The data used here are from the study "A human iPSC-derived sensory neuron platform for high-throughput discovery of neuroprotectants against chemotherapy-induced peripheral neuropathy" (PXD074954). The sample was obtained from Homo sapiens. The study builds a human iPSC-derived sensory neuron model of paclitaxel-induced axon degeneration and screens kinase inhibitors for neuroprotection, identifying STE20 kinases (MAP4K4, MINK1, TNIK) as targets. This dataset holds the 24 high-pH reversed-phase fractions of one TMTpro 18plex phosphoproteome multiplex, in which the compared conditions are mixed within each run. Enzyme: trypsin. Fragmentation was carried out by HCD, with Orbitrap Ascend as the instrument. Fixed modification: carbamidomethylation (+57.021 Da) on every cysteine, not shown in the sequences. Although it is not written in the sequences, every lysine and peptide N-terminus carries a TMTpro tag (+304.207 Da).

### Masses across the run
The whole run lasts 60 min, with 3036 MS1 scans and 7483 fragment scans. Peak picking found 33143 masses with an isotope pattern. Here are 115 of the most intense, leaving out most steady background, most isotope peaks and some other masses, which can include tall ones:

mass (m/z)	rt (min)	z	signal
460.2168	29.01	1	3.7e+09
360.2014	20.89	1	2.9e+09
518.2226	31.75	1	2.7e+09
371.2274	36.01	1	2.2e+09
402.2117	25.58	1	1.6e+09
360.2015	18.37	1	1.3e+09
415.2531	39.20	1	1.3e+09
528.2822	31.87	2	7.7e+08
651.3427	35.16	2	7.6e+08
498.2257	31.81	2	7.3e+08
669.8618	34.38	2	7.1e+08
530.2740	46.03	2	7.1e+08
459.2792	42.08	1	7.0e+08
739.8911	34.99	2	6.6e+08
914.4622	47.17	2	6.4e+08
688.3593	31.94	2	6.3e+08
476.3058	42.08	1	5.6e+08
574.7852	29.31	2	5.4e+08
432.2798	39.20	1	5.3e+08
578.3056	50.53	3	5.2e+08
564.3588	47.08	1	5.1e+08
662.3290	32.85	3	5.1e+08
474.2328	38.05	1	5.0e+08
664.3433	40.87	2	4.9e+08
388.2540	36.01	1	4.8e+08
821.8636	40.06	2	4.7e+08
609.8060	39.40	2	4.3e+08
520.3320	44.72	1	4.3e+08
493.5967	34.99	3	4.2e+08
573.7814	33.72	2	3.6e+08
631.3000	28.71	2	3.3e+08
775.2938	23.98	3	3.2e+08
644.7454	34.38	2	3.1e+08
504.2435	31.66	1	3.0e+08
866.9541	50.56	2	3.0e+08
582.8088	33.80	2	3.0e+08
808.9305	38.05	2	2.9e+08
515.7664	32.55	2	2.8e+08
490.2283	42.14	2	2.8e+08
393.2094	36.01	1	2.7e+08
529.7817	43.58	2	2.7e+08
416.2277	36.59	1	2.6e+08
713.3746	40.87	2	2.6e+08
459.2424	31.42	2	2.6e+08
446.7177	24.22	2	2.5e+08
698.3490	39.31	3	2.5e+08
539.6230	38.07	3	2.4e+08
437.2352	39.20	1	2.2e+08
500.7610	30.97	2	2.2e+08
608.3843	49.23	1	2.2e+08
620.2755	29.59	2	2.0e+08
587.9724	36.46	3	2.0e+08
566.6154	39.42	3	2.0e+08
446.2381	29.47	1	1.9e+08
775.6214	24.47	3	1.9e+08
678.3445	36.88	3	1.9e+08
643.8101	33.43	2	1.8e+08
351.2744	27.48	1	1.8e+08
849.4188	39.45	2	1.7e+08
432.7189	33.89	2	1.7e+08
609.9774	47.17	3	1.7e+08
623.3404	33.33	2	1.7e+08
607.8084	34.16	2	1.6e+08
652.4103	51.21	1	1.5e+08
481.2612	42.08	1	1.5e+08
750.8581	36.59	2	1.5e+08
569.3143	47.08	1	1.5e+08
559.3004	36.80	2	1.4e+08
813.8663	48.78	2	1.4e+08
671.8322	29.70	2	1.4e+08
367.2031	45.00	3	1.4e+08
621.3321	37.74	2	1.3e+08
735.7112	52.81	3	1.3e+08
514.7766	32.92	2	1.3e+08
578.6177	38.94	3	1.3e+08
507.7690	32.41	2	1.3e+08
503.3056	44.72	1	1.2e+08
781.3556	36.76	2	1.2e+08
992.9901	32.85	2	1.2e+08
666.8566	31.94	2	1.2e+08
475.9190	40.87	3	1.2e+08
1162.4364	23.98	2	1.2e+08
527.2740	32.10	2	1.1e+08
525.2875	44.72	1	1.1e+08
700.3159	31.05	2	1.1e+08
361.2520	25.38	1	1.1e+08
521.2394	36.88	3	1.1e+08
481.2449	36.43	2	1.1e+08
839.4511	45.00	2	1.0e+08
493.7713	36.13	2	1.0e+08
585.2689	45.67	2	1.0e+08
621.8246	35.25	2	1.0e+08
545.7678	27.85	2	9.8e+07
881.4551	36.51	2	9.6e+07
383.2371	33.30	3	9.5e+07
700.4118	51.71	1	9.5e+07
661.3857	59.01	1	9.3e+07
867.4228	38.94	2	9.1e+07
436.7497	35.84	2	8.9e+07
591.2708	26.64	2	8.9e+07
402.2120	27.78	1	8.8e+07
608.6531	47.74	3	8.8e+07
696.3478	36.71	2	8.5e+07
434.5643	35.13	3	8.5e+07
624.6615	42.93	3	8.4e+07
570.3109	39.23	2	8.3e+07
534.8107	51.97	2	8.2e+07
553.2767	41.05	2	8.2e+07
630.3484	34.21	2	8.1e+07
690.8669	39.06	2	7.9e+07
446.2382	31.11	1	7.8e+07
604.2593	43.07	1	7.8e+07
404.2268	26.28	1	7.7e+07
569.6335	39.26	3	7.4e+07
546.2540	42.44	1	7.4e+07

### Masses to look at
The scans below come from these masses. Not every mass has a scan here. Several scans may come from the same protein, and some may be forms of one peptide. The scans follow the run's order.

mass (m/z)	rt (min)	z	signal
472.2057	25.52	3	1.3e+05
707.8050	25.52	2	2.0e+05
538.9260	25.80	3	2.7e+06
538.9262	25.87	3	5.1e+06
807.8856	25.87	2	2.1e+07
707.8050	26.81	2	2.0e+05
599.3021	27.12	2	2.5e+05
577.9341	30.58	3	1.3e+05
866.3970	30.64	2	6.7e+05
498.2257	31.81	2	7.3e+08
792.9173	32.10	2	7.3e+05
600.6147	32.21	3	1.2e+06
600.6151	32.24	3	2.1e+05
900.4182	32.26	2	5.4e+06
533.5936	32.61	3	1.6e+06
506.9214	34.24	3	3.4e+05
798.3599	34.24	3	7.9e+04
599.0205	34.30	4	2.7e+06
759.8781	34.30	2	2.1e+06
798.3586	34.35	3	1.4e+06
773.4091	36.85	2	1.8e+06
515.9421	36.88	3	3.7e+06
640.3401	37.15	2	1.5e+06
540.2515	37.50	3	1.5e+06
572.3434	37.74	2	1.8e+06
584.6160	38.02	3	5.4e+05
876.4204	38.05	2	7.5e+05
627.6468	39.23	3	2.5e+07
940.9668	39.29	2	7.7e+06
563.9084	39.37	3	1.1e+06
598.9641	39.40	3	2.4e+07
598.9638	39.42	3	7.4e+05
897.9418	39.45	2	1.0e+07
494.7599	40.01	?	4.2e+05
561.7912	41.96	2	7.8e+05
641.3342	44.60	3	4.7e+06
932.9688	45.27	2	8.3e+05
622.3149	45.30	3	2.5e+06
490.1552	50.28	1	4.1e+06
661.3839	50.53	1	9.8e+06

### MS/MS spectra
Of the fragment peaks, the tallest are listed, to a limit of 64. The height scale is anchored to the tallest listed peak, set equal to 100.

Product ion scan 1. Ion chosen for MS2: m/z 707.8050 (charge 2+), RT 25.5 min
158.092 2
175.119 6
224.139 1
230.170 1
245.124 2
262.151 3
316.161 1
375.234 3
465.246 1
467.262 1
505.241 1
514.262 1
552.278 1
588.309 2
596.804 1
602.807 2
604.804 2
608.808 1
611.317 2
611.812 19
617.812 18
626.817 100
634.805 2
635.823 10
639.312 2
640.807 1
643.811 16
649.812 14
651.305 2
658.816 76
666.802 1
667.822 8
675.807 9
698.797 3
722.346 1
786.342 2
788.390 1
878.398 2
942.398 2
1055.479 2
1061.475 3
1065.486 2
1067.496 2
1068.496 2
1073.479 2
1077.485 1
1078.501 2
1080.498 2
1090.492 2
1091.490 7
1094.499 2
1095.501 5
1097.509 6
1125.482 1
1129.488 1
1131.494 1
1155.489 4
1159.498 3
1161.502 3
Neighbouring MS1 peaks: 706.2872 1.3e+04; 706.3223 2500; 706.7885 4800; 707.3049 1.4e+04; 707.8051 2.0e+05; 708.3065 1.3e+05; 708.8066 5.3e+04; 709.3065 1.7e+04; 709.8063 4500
What each peak is: 658.82 p-H3PO4^2; 675.81 p-CH4SO^2; 175.12 y1; 375.23 y3; 698.80 p-H2O^2; 262.15 y2; 245.12 y2-NH3; 786.34 b4; 639.31 b3; 611.32 a3; 158.09 y1-NH3; 942.40 b6-H3PO4; 1055.48 b7-H3PO4; 465.25 b1; 722.35 b4-CH4SO; 552.28 b2
Peptide candidates:
- CSSM(+15.99)S(+79.97)SLSR (possible)
- CSSM(+15.99)SS(+79.97)LSR (possible)
Source protein: Protein transport protein Sec16A (SEC16A, O15027)

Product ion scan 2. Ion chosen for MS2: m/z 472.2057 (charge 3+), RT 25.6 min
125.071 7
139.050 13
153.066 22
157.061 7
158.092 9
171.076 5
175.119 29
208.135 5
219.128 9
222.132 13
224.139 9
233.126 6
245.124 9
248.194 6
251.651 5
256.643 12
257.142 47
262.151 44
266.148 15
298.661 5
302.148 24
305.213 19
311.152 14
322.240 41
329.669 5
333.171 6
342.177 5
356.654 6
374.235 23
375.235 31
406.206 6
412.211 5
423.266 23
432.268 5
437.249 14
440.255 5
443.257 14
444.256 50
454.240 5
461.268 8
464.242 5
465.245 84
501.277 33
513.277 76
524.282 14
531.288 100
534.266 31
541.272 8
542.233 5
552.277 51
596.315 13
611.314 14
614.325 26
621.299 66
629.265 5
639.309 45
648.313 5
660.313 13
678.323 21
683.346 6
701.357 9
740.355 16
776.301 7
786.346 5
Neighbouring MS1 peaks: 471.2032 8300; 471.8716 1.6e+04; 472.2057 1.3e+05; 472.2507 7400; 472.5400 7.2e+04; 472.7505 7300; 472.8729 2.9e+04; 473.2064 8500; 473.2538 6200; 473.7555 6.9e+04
What each peak is: 531.29 y5-H3PO4; 465.25 b1; 621.30 b3-H2O; 552.28 b2; 444.26 y4-H3PO4; 639.31 b3; 262.15 y2; 534.27 b2-H2O; 375.24 y3; 175.12 y1; 678.32 y6-H3PO4; 305.21 whole tag; 266.15 y5-H3PO4^2; 611.31 a3; 524.28 a2; 437.25 a1; 245.12 y2-NH3; 158.09 y1-NH3; 776.30 y6; 542.23 y4; 786.35 b4; 629.27 y5
Peptide candidates:
- CSSM(+15.99)SS(+79.97)LSR (confident)
Source protein: Protein transport protein Sec16A (SEC16A, O15027)

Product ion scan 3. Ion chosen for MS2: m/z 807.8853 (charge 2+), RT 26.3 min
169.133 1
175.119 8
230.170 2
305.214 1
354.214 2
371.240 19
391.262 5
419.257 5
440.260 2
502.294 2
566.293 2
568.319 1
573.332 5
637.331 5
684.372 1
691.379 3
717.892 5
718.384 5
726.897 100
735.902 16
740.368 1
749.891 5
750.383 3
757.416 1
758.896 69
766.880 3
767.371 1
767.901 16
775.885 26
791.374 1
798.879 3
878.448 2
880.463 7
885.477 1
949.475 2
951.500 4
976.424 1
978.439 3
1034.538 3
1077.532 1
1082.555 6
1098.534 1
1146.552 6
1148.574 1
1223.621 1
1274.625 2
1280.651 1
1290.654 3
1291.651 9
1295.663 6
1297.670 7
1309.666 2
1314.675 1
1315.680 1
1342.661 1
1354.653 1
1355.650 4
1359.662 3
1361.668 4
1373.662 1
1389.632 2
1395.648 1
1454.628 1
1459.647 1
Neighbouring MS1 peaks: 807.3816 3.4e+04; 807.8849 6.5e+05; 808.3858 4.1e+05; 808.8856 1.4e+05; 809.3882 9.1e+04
What each peak is: 758.90 p-H3PO4^2; 775.89 p-CH4SO^2; 371.24 y3; 175.12 y1; 880.46 y8-H3PO4; 1146.55 b8-H3PO4; 637.33 b3; 573.33 b3-CH4SO; 419.26 b1; 391.26 a1; 951.50 y9-H3PO4; 798.88 p-H2O^2; 978.44 y8; 949.48 b6; 502.29 b2-CH4SO; 566.29 b2; 354.21 y3-NH3; 440.26 y4-H3PO4; 305.21 whole tag; 885.48 b6-CH4SO; 1098.53 y10-H3PO4; 1077.53 b7; 568.32 y5-H3PO4; 757.42 b5-CH4SO
Peptide candidates:
- NM(+15.99)APSQQS(+79.97)PVR (confident)
Source protein: Abl interactor 2 (ABI2, Q9NYB9)

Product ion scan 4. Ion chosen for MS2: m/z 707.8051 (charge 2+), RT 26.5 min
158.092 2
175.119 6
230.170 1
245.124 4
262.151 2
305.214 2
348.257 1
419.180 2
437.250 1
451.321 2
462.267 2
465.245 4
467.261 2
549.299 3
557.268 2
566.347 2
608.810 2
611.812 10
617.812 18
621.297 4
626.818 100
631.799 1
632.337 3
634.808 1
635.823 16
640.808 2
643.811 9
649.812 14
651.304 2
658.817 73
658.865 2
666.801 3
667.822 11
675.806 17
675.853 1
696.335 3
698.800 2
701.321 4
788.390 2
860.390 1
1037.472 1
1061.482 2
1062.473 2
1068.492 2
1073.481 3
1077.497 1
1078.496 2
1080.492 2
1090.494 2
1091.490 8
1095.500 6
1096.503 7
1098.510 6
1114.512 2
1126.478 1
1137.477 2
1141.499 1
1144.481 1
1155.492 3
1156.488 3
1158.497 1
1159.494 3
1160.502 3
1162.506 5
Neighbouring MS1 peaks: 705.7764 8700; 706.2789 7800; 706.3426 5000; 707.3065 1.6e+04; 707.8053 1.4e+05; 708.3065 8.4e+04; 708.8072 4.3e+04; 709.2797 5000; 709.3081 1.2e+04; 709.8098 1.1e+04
Same neutral mass as scan 2, at another charge. A modification may sit on another residue here, which would move the fragments between the two sites. Recurring here: that scan's b1, y1 and y2.
What each peak is: 658.82 p-H3PO4^2; 675.81 p-CH4SO^2; 175.12 y1; 621.30 b3-H3PO4; 465.25 b1; 245.12 y2-NH3; 632.34 y6-CH4SO; 549.30 y5; 696.34 y6; 462.27 y4; 698.80 p-H2O^2; 158.09 y1-NH3; 305.21 whole tag; 262.15 y2; 437.25 a1
Peptide candidates:
- CSS(+79.97)M(+15.99)SSLSR (possible)
- CS(+79.97)SM(+15.99)SSLSR (unlikely)
Source protein: Protein transport protein Sec16A (SEC16A, O15027)

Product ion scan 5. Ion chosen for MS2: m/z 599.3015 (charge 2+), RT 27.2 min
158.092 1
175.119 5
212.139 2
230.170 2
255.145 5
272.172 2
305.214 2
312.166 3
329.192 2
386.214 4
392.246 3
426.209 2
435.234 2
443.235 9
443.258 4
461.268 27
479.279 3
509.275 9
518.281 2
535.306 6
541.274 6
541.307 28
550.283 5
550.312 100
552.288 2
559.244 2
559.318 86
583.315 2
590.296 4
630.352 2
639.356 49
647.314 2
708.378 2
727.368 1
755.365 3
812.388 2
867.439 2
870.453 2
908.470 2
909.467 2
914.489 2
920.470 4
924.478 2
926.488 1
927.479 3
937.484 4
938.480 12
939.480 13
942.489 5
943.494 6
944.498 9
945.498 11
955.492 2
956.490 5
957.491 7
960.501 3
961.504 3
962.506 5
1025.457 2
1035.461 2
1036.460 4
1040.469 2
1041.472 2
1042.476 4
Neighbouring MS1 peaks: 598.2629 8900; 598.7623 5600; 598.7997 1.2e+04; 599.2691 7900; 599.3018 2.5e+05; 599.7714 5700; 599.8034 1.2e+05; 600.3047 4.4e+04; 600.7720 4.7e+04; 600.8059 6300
What each peak is: 550.31 p-H3PO4^2; 639.36 y7; 461.27 b2-H3PO4; 443.24 y5; 255.15 y2-NH3; 175.12 y1; 386.21 y4; 590.30 p-H2O^2; 312.17 y3-NH3; 755.37 b4; 392.25 b1; 305.21 whole tag; 426.21 y5-NH3; 329.19 y3; 559.24 b2; 708.38 y8-H3PO4; 272.17 y2; 812.39 b5; 727.37 a4; 158.09 y1-NH3
Peptide candidates:
- SS(+79.97)PVGGGPR (confident)
Source protein: Cdc42 effector protein 1 (CDC42EP1, Q00587)

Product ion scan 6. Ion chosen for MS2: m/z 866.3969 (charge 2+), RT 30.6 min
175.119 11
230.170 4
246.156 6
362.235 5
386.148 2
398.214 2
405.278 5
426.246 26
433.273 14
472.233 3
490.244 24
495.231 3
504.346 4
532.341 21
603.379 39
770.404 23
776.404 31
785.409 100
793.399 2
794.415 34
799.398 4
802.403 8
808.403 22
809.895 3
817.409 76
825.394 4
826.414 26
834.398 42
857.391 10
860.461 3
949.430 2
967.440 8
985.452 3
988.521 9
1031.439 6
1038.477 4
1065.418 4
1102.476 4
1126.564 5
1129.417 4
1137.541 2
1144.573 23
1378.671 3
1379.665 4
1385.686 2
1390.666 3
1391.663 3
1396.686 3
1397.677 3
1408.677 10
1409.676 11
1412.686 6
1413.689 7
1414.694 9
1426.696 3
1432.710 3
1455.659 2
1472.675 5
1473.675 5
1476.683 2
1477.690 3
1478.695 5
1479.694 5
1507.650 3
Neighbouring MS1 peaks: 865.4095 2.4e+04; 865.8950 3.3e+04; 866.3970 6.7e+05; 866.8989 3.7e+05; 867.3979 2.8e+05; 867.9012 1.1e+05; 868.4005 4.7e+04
What each peak is: 817.41 p-H3PO4^2; 834.40 p-CH4SO^2; 603.38 b4; 426.25 y4-CH4SO; 490.24 y4; 1144.57 b9-H3PO4; 532.34 b3; 433.27 b2; 175.12 y1; 857.39 p-H2O^2; 988.52 b7; 246.16 y2; 1031.44 y9-H3PO4; 362.24 b1; 405.28 a2; 1129.42 y9; 1065.42 y9-CH4SO; 504.35 a3; 1102.48 y10-H3PO4; 472.23 y4-H2O; 860.46 b6; 386.15 internal PCQ
Peptide candidates:
- GAVAPCQSS(+79.97)PM(+15.99)AR (probable)
- GAVAPCQS(+79.97)SPM(+15.99)AR (unlikely)
Source protein: Myb/SANT-like DNA-binding domain-containing protein 7 (MSANTD7, A0A1W2PQ72)

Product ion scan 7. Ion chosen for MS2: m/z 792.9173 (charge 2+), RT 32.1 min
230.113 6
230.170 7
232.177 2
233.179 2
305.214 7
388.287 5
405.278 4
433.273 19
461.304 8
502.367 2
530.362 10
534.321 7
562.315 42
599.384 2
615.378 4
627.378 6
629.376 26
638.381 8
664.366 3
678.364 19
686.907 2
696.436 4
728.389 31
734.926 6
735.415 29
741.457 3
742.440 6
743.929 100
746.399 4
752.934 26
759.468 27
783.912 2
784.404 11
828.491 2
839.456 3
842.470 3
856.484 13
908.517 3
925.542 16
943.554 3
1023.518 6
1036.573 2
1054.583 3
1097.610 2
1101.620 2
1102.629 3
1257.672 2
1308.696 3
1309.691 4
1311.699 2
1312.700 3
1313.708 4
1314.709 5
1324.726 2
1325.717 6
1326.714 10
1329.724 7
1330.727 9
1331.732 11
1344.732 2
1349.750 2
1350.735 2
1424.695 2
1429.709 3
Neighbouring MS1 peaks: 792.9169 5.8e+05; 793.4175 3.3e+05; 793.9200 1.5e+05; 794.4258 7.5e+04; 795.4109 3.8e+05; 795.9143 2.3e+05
What each peak is: 743.93 p-H3PO4^2; 562.32 b2; 728.39 b4-H3PO4; 759.47 y4; 629.38 b6-H3PO4^2; 678.36 b6^2; 433.27 b1; 925.54 y6-H3PO4; 784.40 p-NH3^2; 530.36 internal PK; 534.32 a2; 305.21 whole tag; 742.44 y4-NH3; 1023.52 y6; 230.11 y2; 405.28 a1; 1054.58 y7-H3PO4; 741.46 y4-H2O; 783.91 p-H2O^2; 502.37 internal PK-CO; 828.49 y5-H3PO4
Peptide candidates:
- QEPS(+79.97)PKPN (confident)
Source protein: Cleavage and polyadenylation specificity factor subunit 7 (CPSF7, Q8N684)

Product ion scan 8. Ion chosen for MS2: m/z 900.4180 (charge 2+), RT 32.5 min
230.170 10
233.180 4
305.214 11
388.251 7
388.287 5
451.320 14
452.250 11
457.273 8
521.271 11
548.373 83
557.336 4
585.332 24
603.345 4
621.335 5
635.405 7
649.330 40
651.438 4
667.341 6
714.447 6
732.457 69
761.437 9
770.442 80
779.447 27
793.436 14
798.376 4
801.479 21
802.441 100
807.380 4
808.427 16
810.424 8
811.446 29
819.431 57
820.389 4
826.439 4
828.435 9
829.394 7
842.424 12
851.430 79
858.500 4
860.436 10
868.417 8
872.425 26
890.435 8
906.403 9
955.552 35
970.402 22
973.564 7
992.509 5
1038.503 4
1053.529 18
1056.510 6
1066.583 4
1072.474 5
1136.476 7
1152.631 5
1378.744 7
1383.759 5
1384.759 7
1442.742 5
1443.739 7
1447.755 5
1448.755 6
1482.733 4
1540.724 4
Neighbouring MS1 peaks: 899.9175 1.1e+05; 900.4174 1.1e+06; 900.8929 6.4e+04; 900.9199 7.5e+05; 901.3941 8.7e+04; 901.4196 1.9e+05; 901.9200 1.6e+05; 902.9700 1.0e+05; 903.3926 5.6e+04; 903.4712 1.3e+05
What each peak is: 548.37 y2; 851.43 p-H3PO4^2; 732.46 y4; 649.33 b3-H3PO4; 955.55 y7-H3PO4; 970.40 b6-H3PO4; 801.48 y5-H3PO4; 1053.53 y7; 451.32 y1; 305.21 whole tag; 521.27 b2-H3PO4; 452.25 b1; 868.42 p-CH4SO^2; 635.41 y3; 714.45 y4-H2O; 858.50 y6-H3PO4
Peptide candidates:
- M(+15.99)S(+79.97)QPGS(+79.97)PSPK (confident)
Source protein: Chromodomain-helicase-DNA-binding protein 4 (CHD4, Q14839)

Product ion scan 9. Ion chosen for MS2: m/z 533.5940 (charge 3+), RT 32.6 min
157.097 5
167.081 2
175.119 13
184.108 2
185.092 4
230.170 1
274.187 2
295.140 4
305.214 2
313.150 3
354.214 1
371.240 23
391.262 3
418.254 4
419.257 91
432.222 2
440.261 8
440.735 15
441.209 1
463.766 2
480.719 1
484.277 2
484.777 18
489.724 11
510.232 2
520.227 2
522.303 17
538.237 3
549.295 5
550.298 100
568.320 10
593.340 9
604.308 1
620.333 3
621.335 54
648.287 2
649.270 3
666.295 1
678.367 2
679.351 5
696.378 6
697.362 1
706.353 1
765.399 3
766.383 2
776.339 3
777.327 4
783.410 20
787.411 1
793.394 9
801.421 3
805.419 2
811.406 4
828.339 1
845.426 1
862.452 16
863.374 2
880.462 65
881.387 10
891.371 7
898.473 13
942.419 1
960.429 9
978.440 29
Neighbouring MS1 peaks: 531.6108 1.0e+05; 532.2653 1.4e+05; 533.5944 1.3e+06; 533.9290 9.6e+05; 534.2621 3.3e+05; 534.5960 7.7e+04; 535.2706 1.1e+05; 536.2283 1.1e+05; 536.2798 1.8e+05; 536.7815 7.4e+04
Against scan 3, the neutral mass is about 16.00 Da lighter. Shared peaks include scan 3's b1, y1, y3 and y8. Shifted by that mass: that scan's b2 to 550.30, b3 to 621.34.
What each peak is: 550.30 b2; 419.26 b1; 880.46 y8-H3PO4; 621.34 b3; 978.44 y8; 371.24 y3; 783.41 y7-H3PO4; 522.30 a2; 440.74 y8-H3PO4^2; 175.12 y1; 489.72 y8^2; 881.39 y7; 568.32 y5-H3PO4; 593.34 a3; 960.43 y8-H2O; 440.26 y4-H3PO4; 696.38 y6-H3PO4; 157.10 internal PS-CO; 185.09 internal PS; 777.33 y6-NH3; 295.14 internal PSQ-H2O; 391.26 a1; 313.15 internal PSQ; 538.24 y4; 649.27 y5-NH3; 776.34 y6-H2O; 648.29 y5-H2O; 305.21 whole tag; 520.23 y4-H2O; 274.19 y2; 167.08 internal PS-H2O; 805.42 b5; 863.37 y7-H2O; 666.30 y5; 787.41 b5-H2O; 480.72 y8-H2O^2; 604.31 b3-NH3; 441.21 internal PSQQ; 354.21 y3-NH3
Peptide candidates:
- NMAPSQQS(+79.97)PVR (confident)
Source protein: Abl interactor 2 (ABI2, Q9NYB9)

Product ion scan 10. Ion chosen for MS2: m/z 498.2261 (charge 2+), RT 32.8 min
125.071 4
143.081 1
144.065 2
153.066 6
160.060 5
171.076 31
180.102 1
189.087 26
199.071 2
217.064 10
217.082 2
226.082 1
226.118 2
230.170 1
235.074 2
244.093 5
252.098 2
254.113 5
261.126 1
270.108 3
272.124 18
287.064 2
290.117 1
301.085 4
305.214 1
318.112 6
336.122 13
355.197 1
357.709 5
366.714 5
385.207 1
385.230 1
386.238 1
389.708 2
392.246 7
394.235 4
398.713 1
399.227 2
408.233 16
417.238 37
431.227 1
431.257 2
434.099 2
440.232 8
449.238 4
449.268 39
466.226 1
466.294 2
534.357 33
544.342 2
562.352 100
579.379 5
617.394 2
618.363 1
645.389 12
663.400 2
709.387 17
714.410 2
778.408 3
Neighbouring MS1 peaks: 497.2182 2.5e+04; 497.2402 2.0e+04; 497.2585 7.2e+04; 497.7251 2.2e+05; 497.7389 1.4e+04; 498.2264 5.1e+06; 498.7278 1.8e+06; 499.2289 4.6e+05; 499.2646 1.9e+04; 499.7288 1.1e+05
What each peak is: -
Peptide candidates: unassigned

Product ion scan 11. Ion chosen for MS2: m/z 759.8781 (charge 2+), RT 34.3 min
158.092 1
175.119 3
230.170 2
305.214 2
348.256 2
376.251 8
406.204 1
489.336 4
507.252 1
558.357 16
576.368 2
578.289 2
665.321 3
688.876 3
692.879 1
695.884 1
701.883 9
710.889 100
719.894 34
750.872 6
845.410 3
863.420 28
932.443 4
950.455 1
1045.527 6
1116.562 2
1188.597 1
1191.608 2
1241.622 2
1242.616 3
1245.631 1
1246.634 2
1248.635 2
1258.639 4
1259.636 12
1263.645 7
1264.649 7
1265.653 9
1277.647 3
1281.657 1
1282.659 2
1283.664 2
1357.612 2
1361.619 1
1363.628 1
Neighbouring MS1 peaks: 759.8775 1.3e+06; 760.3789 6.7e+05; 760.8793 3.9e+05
What each peak is: 710.89 p-H3PO4^2; 863.42 y9; 558.36 b3-H3PO4; 376.25 b1; 1045.53 y11-H3PO4; 750.87 p-H2O^2; 489.34 b2; 932.44 y10-H3PO4; 845.41 y9-H2O; 665.32 y7; 175.12 y1; 578.29 y6; 348.26 a1; 305.21 whole tag; 158.09 y1-NH3; 507.25 y5; 406.20 y4
Peptide candidates:
- AIS(+79.97)PTSATSSGR (confident)
Source protein: Unconventional myosin-Va (MYO5A, Q9Y4I1)

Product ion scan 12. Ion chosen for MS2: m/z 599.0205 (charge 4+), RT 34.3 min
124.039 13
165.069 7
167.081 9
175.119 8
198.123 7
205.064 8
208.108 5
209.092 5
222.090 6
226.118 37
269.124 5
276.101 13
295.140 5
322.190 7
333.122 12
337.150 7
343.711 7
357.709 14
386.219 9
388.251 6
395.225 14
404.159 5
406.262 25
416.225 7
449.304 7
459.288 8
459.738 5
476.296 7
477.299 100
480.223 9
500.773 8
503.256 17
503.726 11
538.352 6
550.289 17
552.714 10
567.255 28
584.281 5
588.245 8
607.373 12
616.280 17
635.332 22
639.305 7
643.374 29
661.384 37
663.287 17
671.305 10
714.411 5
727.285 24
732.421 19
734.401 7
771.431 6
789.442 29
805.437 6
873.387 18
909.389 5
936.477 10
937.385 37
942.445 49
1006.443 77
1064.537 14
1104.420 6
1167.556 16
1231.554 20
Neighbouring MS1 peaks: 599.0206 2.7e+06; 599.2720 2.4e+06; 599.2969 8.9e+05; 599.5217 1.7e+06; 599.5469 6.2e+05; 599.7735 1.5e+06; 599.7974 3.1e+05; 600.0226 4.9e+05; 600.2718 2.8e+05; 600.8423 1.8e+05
What each peak is: 477.30 b2; 1006.44 y9-H3PO4; 226.12 internal QP; 661.38 b4; 789.44 b6; 643.37 b4-H2O; 567.26 y5; 406.26 b1; 727.29 y6; 1231.55 y11-H3PO4; 732.42 b5; 663.29 y6-CH4SO; 616.28 y11-H3PO4^2; 503.26 y5-CH4SO; 1064.54 b8; 276.10 internal M(+15.99)Q; 333.12 internal GM(+15.99)Q; 503.73 y9-H3PO4^2; 552.71 y9^2; 936.48 b7; 480.22 y4; 205.06 internal GM(+15.99); 459.29 b2-H2O; 588.25 internal PSAGM(+15.99)Q; 175.12 y1; 198.12 internal QP-CO; 449.30 a2; 416.23 y4-CH4SO; 1104.42 y9; 771.43 b6-H2O; 714.41 b5-H2O; 909.39 y8-H3PO4; 404.16 internal AGM(+15.99)Q
Peptide candidates:
- TAPSAGM(+15.99)QPQPS(+79.97)LCSSAM(+15.99)R (confident)
Source protein: Calcium/calmodulin-dependent protein kinase type II subunit gamma (CAMK2G, Q13555)

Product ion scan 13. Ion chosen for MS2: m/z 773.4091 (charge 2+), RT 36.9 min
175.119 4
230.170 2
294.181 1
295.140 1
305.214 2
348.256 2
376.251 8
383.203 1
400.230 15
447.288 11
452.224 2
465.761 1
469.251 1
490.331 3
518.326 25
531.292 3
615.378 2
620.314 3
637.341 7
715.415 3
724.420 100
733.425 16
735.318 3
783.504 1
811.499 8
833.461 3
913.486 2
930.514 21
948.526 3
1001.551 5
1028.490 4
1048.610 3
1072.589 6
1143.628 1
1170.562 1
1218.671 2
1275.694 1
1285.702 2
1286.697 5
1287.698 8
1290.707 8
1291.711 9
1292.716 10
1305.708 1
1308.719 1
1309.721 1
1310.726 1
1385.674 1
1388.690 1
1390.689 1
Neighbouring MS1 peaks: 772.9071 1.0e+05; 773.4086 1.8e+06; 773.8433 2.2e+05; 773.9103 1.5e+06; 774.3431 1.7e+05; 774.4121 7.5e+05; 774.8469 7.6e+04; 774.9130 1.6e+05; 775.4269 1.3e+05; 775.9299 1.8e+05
What each peak is: 724.42 p-H3PO4^2; 518.33 b3; 930.51 y9-H3PO4; 400.23 y3; 447.29 b2; 811.50 b6; 376.25 b1; 637.34 y6-H3PO4; 1072.59 y11-H3PO4; 1001.55 y10-H3PO4; 175.12 y1; 1028.49 y9; 1048.61 b9-H3PO4; 735.32 y6; 490.33 a3; 833.46 y8-H3PO4; 348.26 a1; 305.21 whole tag; 615.38 b4; 783.50 a6; 294.18 internal PPV; 383.20 y3-NH3; 465.76 y9-H3PO4^2; 1170.56 y11; 469.25 y4-H3PO4
Peptide candidates:
- AAAPPVPAS(+79.97)PQR (confident)
Source protein: DNA-binding protein RFX2 (RFX2, P48378)

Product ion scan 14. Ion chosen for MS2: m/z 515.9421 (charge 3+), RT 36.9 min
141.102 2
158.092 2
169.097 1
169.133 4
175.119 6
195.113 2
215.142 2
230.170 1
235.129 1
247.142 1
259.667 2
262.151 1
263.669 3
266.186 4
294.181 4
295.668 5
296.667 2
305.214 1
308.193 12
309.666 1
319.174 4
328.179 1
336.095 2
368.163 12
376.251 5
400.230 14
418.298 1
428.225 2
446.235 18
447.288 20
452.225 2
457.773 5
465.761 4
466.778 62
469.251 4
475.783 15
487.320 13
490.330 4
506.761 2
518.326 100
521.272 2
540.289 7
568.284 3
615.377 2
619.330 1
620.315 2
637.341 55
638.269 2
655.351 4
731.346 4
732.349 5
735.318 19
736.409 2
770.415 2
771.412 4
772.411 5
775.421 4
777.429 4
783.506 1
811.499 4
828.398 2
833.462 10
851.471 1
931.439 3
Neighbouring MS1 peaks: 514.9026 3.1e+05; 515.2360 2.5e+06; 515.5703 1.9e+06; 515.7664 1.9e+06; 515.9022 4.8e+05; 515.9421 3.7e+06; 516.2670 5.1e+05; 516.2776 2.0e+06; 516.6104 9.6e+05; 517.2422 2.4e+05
The same neutral mass as scan 13, in a different charge state and at about the same time. The peaks in common include scan 13's b1, b2, b3, b4, b6, y1, y3 and y6.
What each peak is: 518.33 b3; 637.34 y6-H3PO4; 447.29 b2; 735.32 y6; 400.23 y3; 368.16 y6^2; 833.46 y8-H3PO4; 540.29 y5-H3PO4; 175.12 y1; 376.25 b1; 811.50 b6; 490.33 a3; 469.25 y4-H3PO4; 465.76 y9-H3PO4^2; 319.17 y6-H3PO4^2; 294.18 internal PPV; 931.44 y8; 736.41 y7-H3PO4; 638.27 y5; 141.10 internal AP-CO; 615.38 b4; 336.10 internal PAS(+79.97); 195.11 internal PP; 158.09 y1-NH3; 169.10 internal AP; 305.21 whole tag; 783.51 a6; 235.13 y4-H3PO4^2
Peptide candidates:
- AAAPPVPAS(+79.97)PQR (confident)
Source protein: DNA-binding protein RFX2 (RFX2, P48378)

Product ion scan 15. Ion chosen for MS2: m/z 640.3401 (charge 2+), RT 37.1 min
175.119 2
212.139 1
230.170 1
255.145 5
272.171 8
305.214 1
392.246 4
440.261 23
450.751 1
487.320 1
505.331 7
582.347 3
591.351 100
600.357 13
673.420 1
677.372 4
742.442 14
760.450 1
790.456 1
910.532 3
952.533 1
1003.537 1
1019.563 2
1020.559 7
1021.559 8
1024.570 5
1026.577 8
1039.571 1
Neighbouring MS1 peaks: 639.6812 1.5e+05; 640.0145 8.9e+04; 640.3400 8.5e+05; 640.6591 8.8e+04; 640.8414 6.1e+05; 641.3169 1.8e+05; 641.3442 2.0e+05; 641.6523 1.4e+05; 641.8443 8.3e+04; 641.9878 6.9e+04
What each peak is: 591.35 p-H3PO4^2; 272.17 y2; 505.33 b2; 255.15 y2-NH3; 677.37 y6-H3PO4; 392.25 b1; 910.53 b6-H3PO4; 175.12 y1; 487.32 b2-H2O; 790.46 y7-H3PO4; 305.21 whole tag
Peptide candidates:
- SLPQPT(+79.97)PR (confident)
Source protein: RAD51-associated protein 2 (RAD51AP2, Q09MP3)

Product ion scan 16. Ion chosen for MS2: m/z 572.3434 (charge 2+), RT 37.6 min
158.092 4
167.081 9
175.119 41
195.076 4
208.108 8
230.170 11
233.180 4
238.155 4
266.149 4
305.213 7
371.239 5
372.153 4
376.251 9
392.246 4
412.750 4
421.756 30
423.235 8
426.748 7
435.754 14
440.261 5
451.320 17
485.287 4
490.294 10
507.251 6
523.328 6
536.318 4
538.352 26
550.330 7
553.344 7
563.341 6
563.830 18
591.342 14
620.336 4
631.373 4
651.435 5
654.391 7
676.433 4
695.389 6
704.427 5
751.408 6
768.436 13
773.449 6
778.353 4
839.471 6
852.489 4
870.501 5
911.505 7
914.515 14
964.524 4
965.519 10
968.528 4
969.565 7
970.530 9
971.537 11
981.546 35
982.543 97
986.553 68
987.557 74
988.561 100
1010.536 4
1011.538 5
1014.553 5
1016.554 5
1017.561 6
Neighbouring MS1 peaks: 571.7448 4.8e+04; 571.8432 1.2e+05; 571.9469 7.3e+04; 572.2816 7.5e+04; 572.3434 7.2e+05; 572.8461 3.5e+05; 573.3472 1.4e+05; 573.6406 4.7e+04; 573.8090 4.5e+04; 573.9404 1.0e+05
What each peak is: 175.12 y1; 563.83 p-NH3^2; 591.34 b3; 768.44 y7; 490.29 b2; 376.25 b1; 423.24 y4-NH3; 305.21 whole tag; 654.39 y6; 969.57 b7; 553.34 y5; 563.34 p-H2O^2; 751.41 y7-NH3; 773.45 b5; 440.26 y4; 371.24 y3; 704.43 b4; 870.50 b6; 266.15 internal S(-18.01)PV; 158.09 y1-NH3; 536.32 y5-NH3; 676.43 a4; 852.49 b6-H2O
Peptide candidates:
- ANTLS(-18.01)PVR (probable)
Source protein: Inactive tyrosine-protein kinase PEAK1 (PEAK1, Q9H792)

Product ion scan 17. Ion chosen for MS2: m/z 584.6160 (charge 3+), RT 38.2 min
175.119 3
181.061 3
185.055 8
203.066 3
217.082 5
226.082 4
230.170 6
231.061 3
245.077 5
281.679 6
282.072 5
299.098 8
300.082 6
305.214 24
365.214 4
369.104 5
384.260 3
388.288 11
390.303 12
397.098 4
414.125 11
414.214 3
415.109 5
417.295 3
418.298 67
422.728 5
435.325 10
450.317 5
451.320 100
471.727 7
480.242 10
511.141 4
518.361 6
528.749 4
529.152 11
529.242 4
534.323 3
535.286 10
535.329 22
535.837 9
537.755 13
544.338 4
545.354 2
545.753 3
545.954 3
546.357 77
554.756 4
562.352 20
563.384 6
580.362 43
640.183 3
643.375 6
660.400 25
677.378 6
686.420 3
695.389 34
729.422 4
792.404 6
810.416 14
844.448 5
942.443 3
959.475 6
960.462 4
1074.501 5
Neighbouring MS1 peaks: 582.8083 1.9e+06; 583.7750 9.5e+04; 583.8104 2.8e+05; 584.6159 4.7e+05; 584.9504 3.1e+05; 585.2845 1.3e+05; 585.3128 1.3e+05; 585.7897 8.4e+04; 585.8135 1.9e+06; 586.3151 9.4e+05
What each peak is: 451.32 y1; 546.36 b2; 418.30 b1; 580.36 y2; 695.39 y3; 660.40 b3; 305.21 whole tag; 562.35 y2-H2O; 810.42 y4; 390.30 a1; 281.68 y2-H2O^2; 792.40 y4-H2O; 518.36 a2; 959.48 b6-H3PO4; 643.38 b3-NH3; 677.38 y3-H2O; 1074.50 b7-H3PO4; 245.08 internal DE; 844.45 b5-H3PO4; 217.08 internal DE-CO; 729.42 b4-H3PO4; 554.76 y7-H3PO4^2; 203.07 internal DD-CO; 231.06 internal DD
Peptide candidates:
- LQNS(+79.97)DDDEK (confident)
Source protein: RNA polymerase-associated protein LEO1 (LEO1, Q8WVC0)

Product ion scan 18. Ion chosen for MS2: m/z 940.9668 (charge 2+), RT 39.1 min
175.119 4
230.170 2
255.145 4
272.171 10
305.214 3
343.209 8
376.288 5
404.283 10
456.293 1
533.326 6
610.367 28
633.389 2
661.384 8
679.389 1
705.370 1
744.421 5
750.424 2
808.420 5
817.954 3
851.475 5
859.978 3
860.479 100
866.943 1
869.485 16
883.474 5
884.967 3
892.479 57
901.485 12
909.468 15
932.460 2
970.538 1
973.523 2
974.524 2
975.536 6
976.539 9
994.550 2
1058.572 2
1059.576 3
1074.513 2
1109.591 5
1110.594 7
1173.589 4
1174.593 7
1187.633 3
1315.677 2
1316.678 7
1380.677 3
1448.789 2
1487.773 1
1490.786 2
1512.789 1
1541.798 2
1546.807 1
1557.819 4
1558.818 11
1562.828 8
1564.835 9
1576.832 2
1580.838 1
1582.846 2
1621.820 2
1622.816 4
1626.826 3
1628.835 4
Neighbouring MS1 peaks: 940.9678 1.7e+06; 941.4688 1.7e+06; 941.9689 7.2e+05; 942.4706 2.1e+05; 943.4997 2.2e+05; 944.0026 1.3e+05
What each peak is: 610.37 y6; 272.17 y2; 404.28 b1; 661.38 b3; 343.21 y3; 975.54 y10-H3PO4; 533.33 b2; 808.42 b4; 744.42 b4-CH4SO; 376.29 a1; 255.15 y2-NH3; 1173.59 b8-H3PO4; 175.12 y1; 305.21 whole tag; 633.39 a3; 750.42 y8-H3PO4; 932.46 p-NH3^2; 679.39 y7-H3PO4; 456.29 y4
Peptide candidates:
- VEQM(+15.99)PQAS(+79.97)PGLAPR (confident)
Source protein: MICAL-like protein 1 (MICALL1, Q8N3F8)

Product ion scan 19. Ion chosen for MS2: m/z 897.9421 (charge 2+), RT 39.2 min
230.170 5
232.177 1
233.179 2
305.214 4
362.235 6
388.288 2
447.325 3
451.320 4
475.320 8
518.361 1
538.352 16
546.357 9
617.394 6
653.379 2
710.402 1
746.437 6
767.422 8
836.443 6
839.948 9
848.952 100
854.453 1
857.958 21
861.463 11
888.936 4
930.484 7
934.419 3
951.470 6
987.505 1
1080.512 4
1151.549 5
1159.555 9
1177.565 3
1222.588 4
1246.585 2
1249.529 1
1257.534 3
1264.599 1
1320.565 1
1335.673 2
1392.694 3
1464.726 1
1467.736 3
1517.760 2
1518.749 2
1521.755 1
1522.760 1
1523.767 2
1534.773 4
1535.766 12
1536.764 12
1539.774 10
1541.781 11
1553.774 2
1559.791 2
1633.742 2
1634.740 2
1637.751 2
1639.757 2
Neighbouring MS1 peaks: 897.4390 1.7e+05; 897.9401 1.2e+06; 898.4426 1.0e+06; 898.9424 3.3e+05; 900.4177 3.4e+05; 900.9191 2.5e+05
What each peak is: 848.95 p-H3PO4^2; 538.35 y2; 861.46 b6; 1159.56 b10-H3PO4; 546.36 b3; 767.42 y5; 475.32 b2; 930.48 b7-H3PO4; 746.44 b5; 617.39 b4; 836.44 y6-H3PO4; 362.24 b1; 951.47 y7-H3PO4; 1151.55 y9-H3PO4; 888.94 p-H2O^2; 1222.59 y10-H3PO4; 305.21 whole tag; 451.32 y1; 1080.51 y8-H3PO4; 1257.53 b10; 447.33 a2; 934.42 y6; 1246.59 b11-H3PO4; 1335.67 y11-H3PO4; 653.38 y3; 710.40 y4; 1249.53 y9; 987.51 b8-H3PO4; 1320.57 y10; 518.36 a3
Peptide candidates:
- GLAAEDS(+79.97)GGDSK (confident)
Source protein: N-alpha-acetyltransferase 10 (NAA10, P41227)

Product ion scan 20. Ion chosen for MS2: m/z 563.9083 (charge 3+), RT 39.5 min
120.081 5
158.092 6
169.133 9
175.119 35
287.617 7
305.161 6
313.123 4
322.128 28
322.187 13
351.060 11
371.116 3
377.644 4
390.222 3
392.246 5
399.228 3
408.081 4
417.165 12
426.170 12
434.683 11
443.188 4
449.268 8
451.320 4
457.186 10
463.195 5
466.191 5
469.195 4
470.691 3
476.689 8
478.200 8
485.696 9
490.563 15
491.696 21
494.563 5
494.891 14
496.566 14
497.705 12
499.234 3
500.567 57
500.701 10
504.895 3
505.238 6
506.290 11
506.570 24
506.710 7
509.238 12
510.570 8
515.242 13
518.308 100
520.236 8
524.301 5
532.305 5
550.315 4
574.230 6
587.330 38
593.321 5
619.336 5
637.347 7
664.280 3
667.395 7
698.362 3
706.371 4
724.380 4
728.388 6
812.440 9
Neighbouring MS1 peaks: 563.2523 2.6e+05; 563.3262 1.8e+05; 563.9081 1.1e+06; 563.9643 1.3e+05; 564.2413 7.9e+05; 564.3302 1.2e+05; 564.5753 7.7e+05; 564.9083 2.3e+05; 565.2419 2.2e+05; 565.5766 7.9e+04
What each peak is: -
Peptide candidates: no reliable match

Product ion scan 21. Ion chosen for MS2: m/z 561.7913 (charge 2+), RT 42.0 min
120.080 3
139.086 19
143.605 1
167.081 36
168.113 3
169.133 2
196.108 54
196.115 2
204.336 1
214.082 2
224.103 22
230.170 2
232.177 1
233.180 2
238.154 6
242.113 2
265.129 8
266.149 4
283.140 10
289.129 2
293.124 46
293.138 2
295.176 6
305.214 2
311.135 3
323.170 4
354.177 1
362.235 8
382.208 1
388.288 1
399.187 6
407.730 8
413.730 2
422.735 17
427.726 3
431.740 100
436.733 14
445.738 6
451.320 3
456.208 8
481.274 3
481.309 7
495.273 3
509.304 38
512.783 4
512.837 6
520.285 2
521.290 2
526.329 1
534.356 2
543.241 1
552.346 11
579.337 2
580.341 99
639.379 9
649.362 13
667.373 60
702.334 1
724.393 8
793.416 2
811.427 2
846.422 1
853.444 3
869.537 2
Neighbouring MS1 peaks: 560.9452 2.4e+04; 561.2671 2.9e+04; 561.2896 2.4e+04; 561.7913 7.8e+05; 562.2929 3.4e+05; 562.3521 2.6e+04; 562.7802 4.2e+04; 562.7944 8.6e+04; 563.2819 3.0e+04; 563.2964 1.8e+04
What each peak is: 580.34 b3; 667.37 b4; 509.30 b2; 224.10 internal GS(-18.01)P; 649.36 b4-H2O; 552.35 a3; 639.38 a4; 362.24 b1; 724.39 b5; 456.21 y5; 481.31 a2; 399.19 y4; 323.17 internal GS(-18.01)PV; 266.15 internal S(-18.01)PV; 120.08 immonium F; 311.14 internal SGS(-18.01)P; 793.42 b6; 305.21 whole tag; 214.08 internal SGS(-18.01); 543.24 y6
Peptide candidates:
- GFASGS(-18.01)PVD (likely)
Source protein: Protein mono-ADP-ribosyltransferase PARP9 (PARP9, Q8IXQ6), if the peptide is right

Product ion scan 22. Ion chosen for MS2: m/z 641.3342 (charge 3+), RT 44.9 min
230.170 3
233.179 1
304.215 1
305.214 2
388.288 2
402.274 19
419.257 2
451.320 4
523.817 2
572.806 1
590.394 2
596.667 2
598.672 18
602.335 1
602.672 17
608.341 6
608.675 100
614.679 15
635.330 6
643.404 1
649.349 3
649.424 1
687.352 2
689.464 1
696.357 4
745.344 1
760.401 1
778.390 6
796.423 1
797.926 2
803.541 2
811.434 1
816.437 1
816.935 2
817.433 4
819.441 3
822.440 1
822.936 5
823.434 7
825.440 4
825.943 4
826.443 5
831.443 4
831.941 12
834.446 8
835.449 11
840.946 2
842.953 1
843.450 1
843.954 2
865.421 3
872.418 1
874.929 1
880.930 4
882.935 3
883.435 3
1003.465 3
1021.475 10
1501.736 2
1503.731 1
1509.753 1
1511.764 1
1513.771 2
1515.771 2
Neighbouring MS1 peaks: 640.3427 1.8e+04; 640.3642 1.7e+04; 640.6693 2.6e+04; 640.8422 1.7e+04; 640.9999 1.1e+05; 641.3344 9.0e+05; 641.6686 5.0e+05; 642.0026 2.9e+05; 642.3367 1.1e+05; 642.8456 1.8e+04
What each peak is: 608.68 p-H3PO4^3; 402.27 y4^2; 1021.48 b7-H3PO4; 778.39 b4; 635.33 p-H2O^3; 451.32 y1; 865.42 b5; 649.35 b3; 523.82 y7-H3PO4^2; 687.35 b10-H3PO4^2; 305.21 whole tag; 590.39 y2-NH3; 419.26 b1; 803.54 y4; 1503.73 y10; 304.22 y2^2; 572.81 y7^2; 689.46 y3-NH3
Peptide candidates:
- NTEESSS(+79.97)PVRK (likely)
- NTEESS(+79.97)SPVRK (unlikely)
Source protein: Zinc finger CCCH domain-containing protein 13 (ZC3H13, Q5T200)

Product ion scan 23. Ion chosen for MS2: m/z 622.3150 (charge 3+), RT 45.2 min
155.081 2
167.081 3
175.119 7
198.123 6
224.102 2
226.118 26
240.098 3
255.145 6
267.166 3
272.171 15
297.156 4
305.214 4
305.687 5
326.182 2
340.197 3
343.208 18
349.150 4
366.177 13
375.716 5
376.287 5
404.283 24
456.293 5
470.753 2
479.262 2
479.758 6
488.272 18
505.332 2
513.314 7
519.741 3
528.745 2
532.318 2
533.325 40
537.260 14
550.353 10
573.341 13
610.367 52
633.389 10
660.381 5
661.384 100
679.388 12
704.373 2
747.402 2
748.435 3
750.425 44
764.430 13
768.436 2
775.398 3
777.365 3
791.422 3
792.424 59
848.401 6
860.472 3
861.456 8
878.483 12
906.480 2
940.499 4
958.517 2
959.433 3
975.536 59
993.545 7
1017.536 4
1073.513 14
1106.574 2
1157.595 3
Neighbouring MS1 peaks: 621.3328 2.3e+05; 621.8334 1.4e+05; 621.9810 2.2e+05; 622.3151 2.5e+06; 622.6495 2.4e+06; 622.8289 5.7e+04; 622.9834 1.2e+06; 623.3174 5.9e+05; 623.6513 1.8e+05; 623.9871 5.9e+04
Compared with scan 18, this peptide measures about 16.00 Da lighter. Shared peaks include scan 18's b1, b2, b3, y1, y2, y3, y4 and y6. Shifted by that mass: scan 18's b4 to 792.42.
What each peak is: 661.38 b3; 792.42 b4; 975.54 y10-H3PO4; 610.37 y6; 750.43 y8-H3PO4; 533.33 b2; 226.12 internal PQ; 404.28 b1; 343.21 y3; 488.27 y10-H3PO4^2; 272.17 y2; 1073.51 y10; 537.26 y10^2; 764.43 a4; 679.39 y7-H3PO4; 878.48 y9-H3PO4; 633.39 a3; 513.31 y5; 175.12 y1; 198.12 internal PQ-CO; 848.40 y8; 255.15 y2-NH3; 375.72 y8-H3PO4^2; 376.29 a1; 456.29 y4; 305.69 y6^2; 305.21 whole tag; 1017.54 b6; 297.16 internal PQA; 959.43 y9-NH3; 1157.60 b8-H3PO4; 775.40 b4-NH3; 340.20 y7-H3PO4^2; 777.37 y7; 326.18 y3-NH3; 505.33 a2; 155.08 internal PG; 528.75 y10-NH3^2; 1106.57 y11-H3PO4
Peptide candidates:
- VEQMPQAS(+79.97)PGLAPR (confident)
Source protein: MICAL-like protein 1 (MICALL1, Q8N3F8)

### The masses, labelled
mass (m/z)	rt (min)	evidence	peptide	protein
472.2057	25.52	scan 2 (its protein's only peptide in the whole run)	CSSM(+15.99)SS(+79.97)LSR	SEC16A (rests on one peptide)
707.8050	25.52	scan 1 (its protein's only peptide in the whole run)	CSSM(+15.99)S(+79.97)SLSR (site uncertain)	SEC16A (rests on one peptide)
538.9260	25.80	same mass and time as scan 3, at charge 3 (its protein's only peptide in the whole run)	NM(+15.99)APSQQS(+79.97)PVR	ABI2 (rests on one peptide)
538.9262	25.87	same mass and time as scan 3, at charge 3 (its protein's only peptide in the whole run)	NM(+15.99)APSQQS(+79.97)PVR	ABI2 (rests on one peptide)
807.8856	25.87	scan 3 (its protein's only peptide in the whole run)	NM(+15.99)APSQQS(+79.97)PVR	ABI2 (rests on one peptide)
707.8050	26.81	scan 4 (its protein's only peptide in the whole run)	CSS(+79.97)M(+15.99)SSLSR (site uncertain)	SEC16A (rests on one peptide)
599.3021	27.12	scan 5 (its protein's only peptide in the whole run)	SS(+79.97)PVGGGPR	CDC42EP1 (rests on one peptide)
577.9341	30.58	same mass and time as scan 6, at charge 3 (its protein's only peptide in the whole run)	GAVAPCQSS(+79.97)PM(+15.99)AR (site uncertain)	MSANTD7 (rests on one peptide)
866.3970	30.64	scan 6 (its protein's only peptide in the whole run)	GAVAPCQSS(+79.97)PM(+15.99)AR (site uncertain)	MSANTD7 (rests on one peptide)
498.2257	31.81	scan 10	unassigned	-
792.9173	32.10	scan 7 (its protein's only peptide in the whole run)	QEPS(+79.97)PKPN	CPSF7 (rests on one peptide)
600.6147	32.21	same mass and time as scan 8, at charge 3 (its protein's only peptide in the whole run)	M(+15.99)S(+79.97)QPGS(+79.97)PSPK	CHD4 (rests on one peptide)
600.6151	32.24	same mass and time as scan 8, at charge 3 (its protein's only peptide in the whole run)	M(+15.99)S(+79.97)QPGS(+79.97)PSPK	CHD4 (rests on one peptide)
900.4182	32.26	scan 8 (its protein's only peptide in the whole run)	M(+15.99)S(+79.97)QPGS(+79.97)PSPK	CHD4 (rests on one peptide)
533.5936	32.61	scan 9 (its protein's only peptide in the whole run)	NMAPSQQS(+79.97)PVR	ABI2 (rests on one peptide)
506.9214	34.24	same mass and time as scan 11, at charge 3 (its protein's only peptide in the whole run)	AIS(+79.97)PTSATSSGR	MYO5A (rests on one peptide)
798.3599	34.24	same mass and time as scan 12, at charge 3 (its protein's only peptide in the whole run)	TAPSAGM(+15.99)QPQPS(+79.97)LCSSAM(+15.99)R	CAMK2G (rests on one peptide)
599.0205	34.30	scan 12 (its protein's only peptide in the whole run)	TAPSAGM(+15.99)QPQPS(+79.97)LCSSAM(+15.99)R	CAMK2G (rests on one peptide)
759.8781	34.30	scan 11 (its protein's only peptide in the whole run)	AIS(+79.97)PTSATSSGR	MYO5A (rests on one peptide)
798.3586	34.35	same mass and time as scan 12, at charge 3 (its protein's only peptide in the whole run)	TAPSAGM(+15.99)QPQPS(+79.97)LCSSAM(+15.99)R	CAMK2G (rests on one peptide)
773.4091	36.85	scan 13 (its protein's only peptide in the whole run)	AAAPPVPAS(+79.97)PQR	RFX2 (rests on one peptide)
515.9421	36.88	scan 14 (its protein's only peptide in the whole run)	AAAPPVPAS(+79.97)PQR	RFX2 (rests on one peptide)
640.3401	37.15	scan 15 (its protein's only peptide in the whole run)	SLPQPT(+79.97)PR	RAD51AP2 (rests on one peptide)
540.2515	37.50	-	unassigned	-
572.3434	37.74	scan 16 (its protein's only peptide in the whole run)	ANTLS(-18.01)PVR	PEAK1 (rests on one peptide)
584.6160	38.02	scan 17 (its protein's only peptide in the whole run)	LQNS(+79.97)DDDEK	LEO1 (rests on one peptide)
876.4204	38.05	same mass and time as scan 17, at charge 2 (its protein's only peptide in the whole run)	LQNS(+79.97)DDDEK	LEO1 (rests on one peptide)
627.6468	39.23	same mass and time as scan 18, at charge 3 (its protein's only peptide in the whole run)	VEQM(+15.99)PQAS(+79.97)PGLAPR	MICALL1 (rests on one peptide)
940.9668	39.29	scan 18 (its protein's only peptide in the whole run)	VEQM(+15.99)PQAS(+79.97)PGLAPR	MICALL1 (rests on one peptide)
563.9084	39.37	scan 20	unassigned	-
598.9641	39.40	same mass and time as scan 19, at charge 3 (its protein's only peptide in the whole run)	GLAAEDS(+79.97)GGDSK	NAA10 (rests on one peptide)
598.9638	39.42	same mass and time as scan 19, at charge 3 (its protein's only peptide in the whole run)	GLAAEDS(+79.97)GGDSK	NAA10 (rests on one peptide)
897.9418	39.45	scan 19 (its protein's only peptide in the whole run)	GLAAEDS(+79.97)GGDSK	NAA10 (rests on one peptide)
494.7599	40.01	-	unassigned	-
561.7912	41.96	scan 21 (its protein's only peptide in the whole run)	GFASGS(-18.01)PVD (uncertain)	PARP9, if the peptide is right (rests on one peptide)
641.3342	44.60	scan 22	NTEESSS(+79.97)PVRK (site uncertain)	ZC3H13
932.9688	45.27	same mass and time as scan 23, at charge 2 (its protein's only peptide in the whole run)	VEQMPQAS(+79.97)PGLAPR	MICALL1 (rests on one peptide)
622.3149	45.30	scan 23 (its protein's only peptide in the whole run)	VEQMPQAS(+79.97)PGLAPR	MICALL1 (rests on one peptide)
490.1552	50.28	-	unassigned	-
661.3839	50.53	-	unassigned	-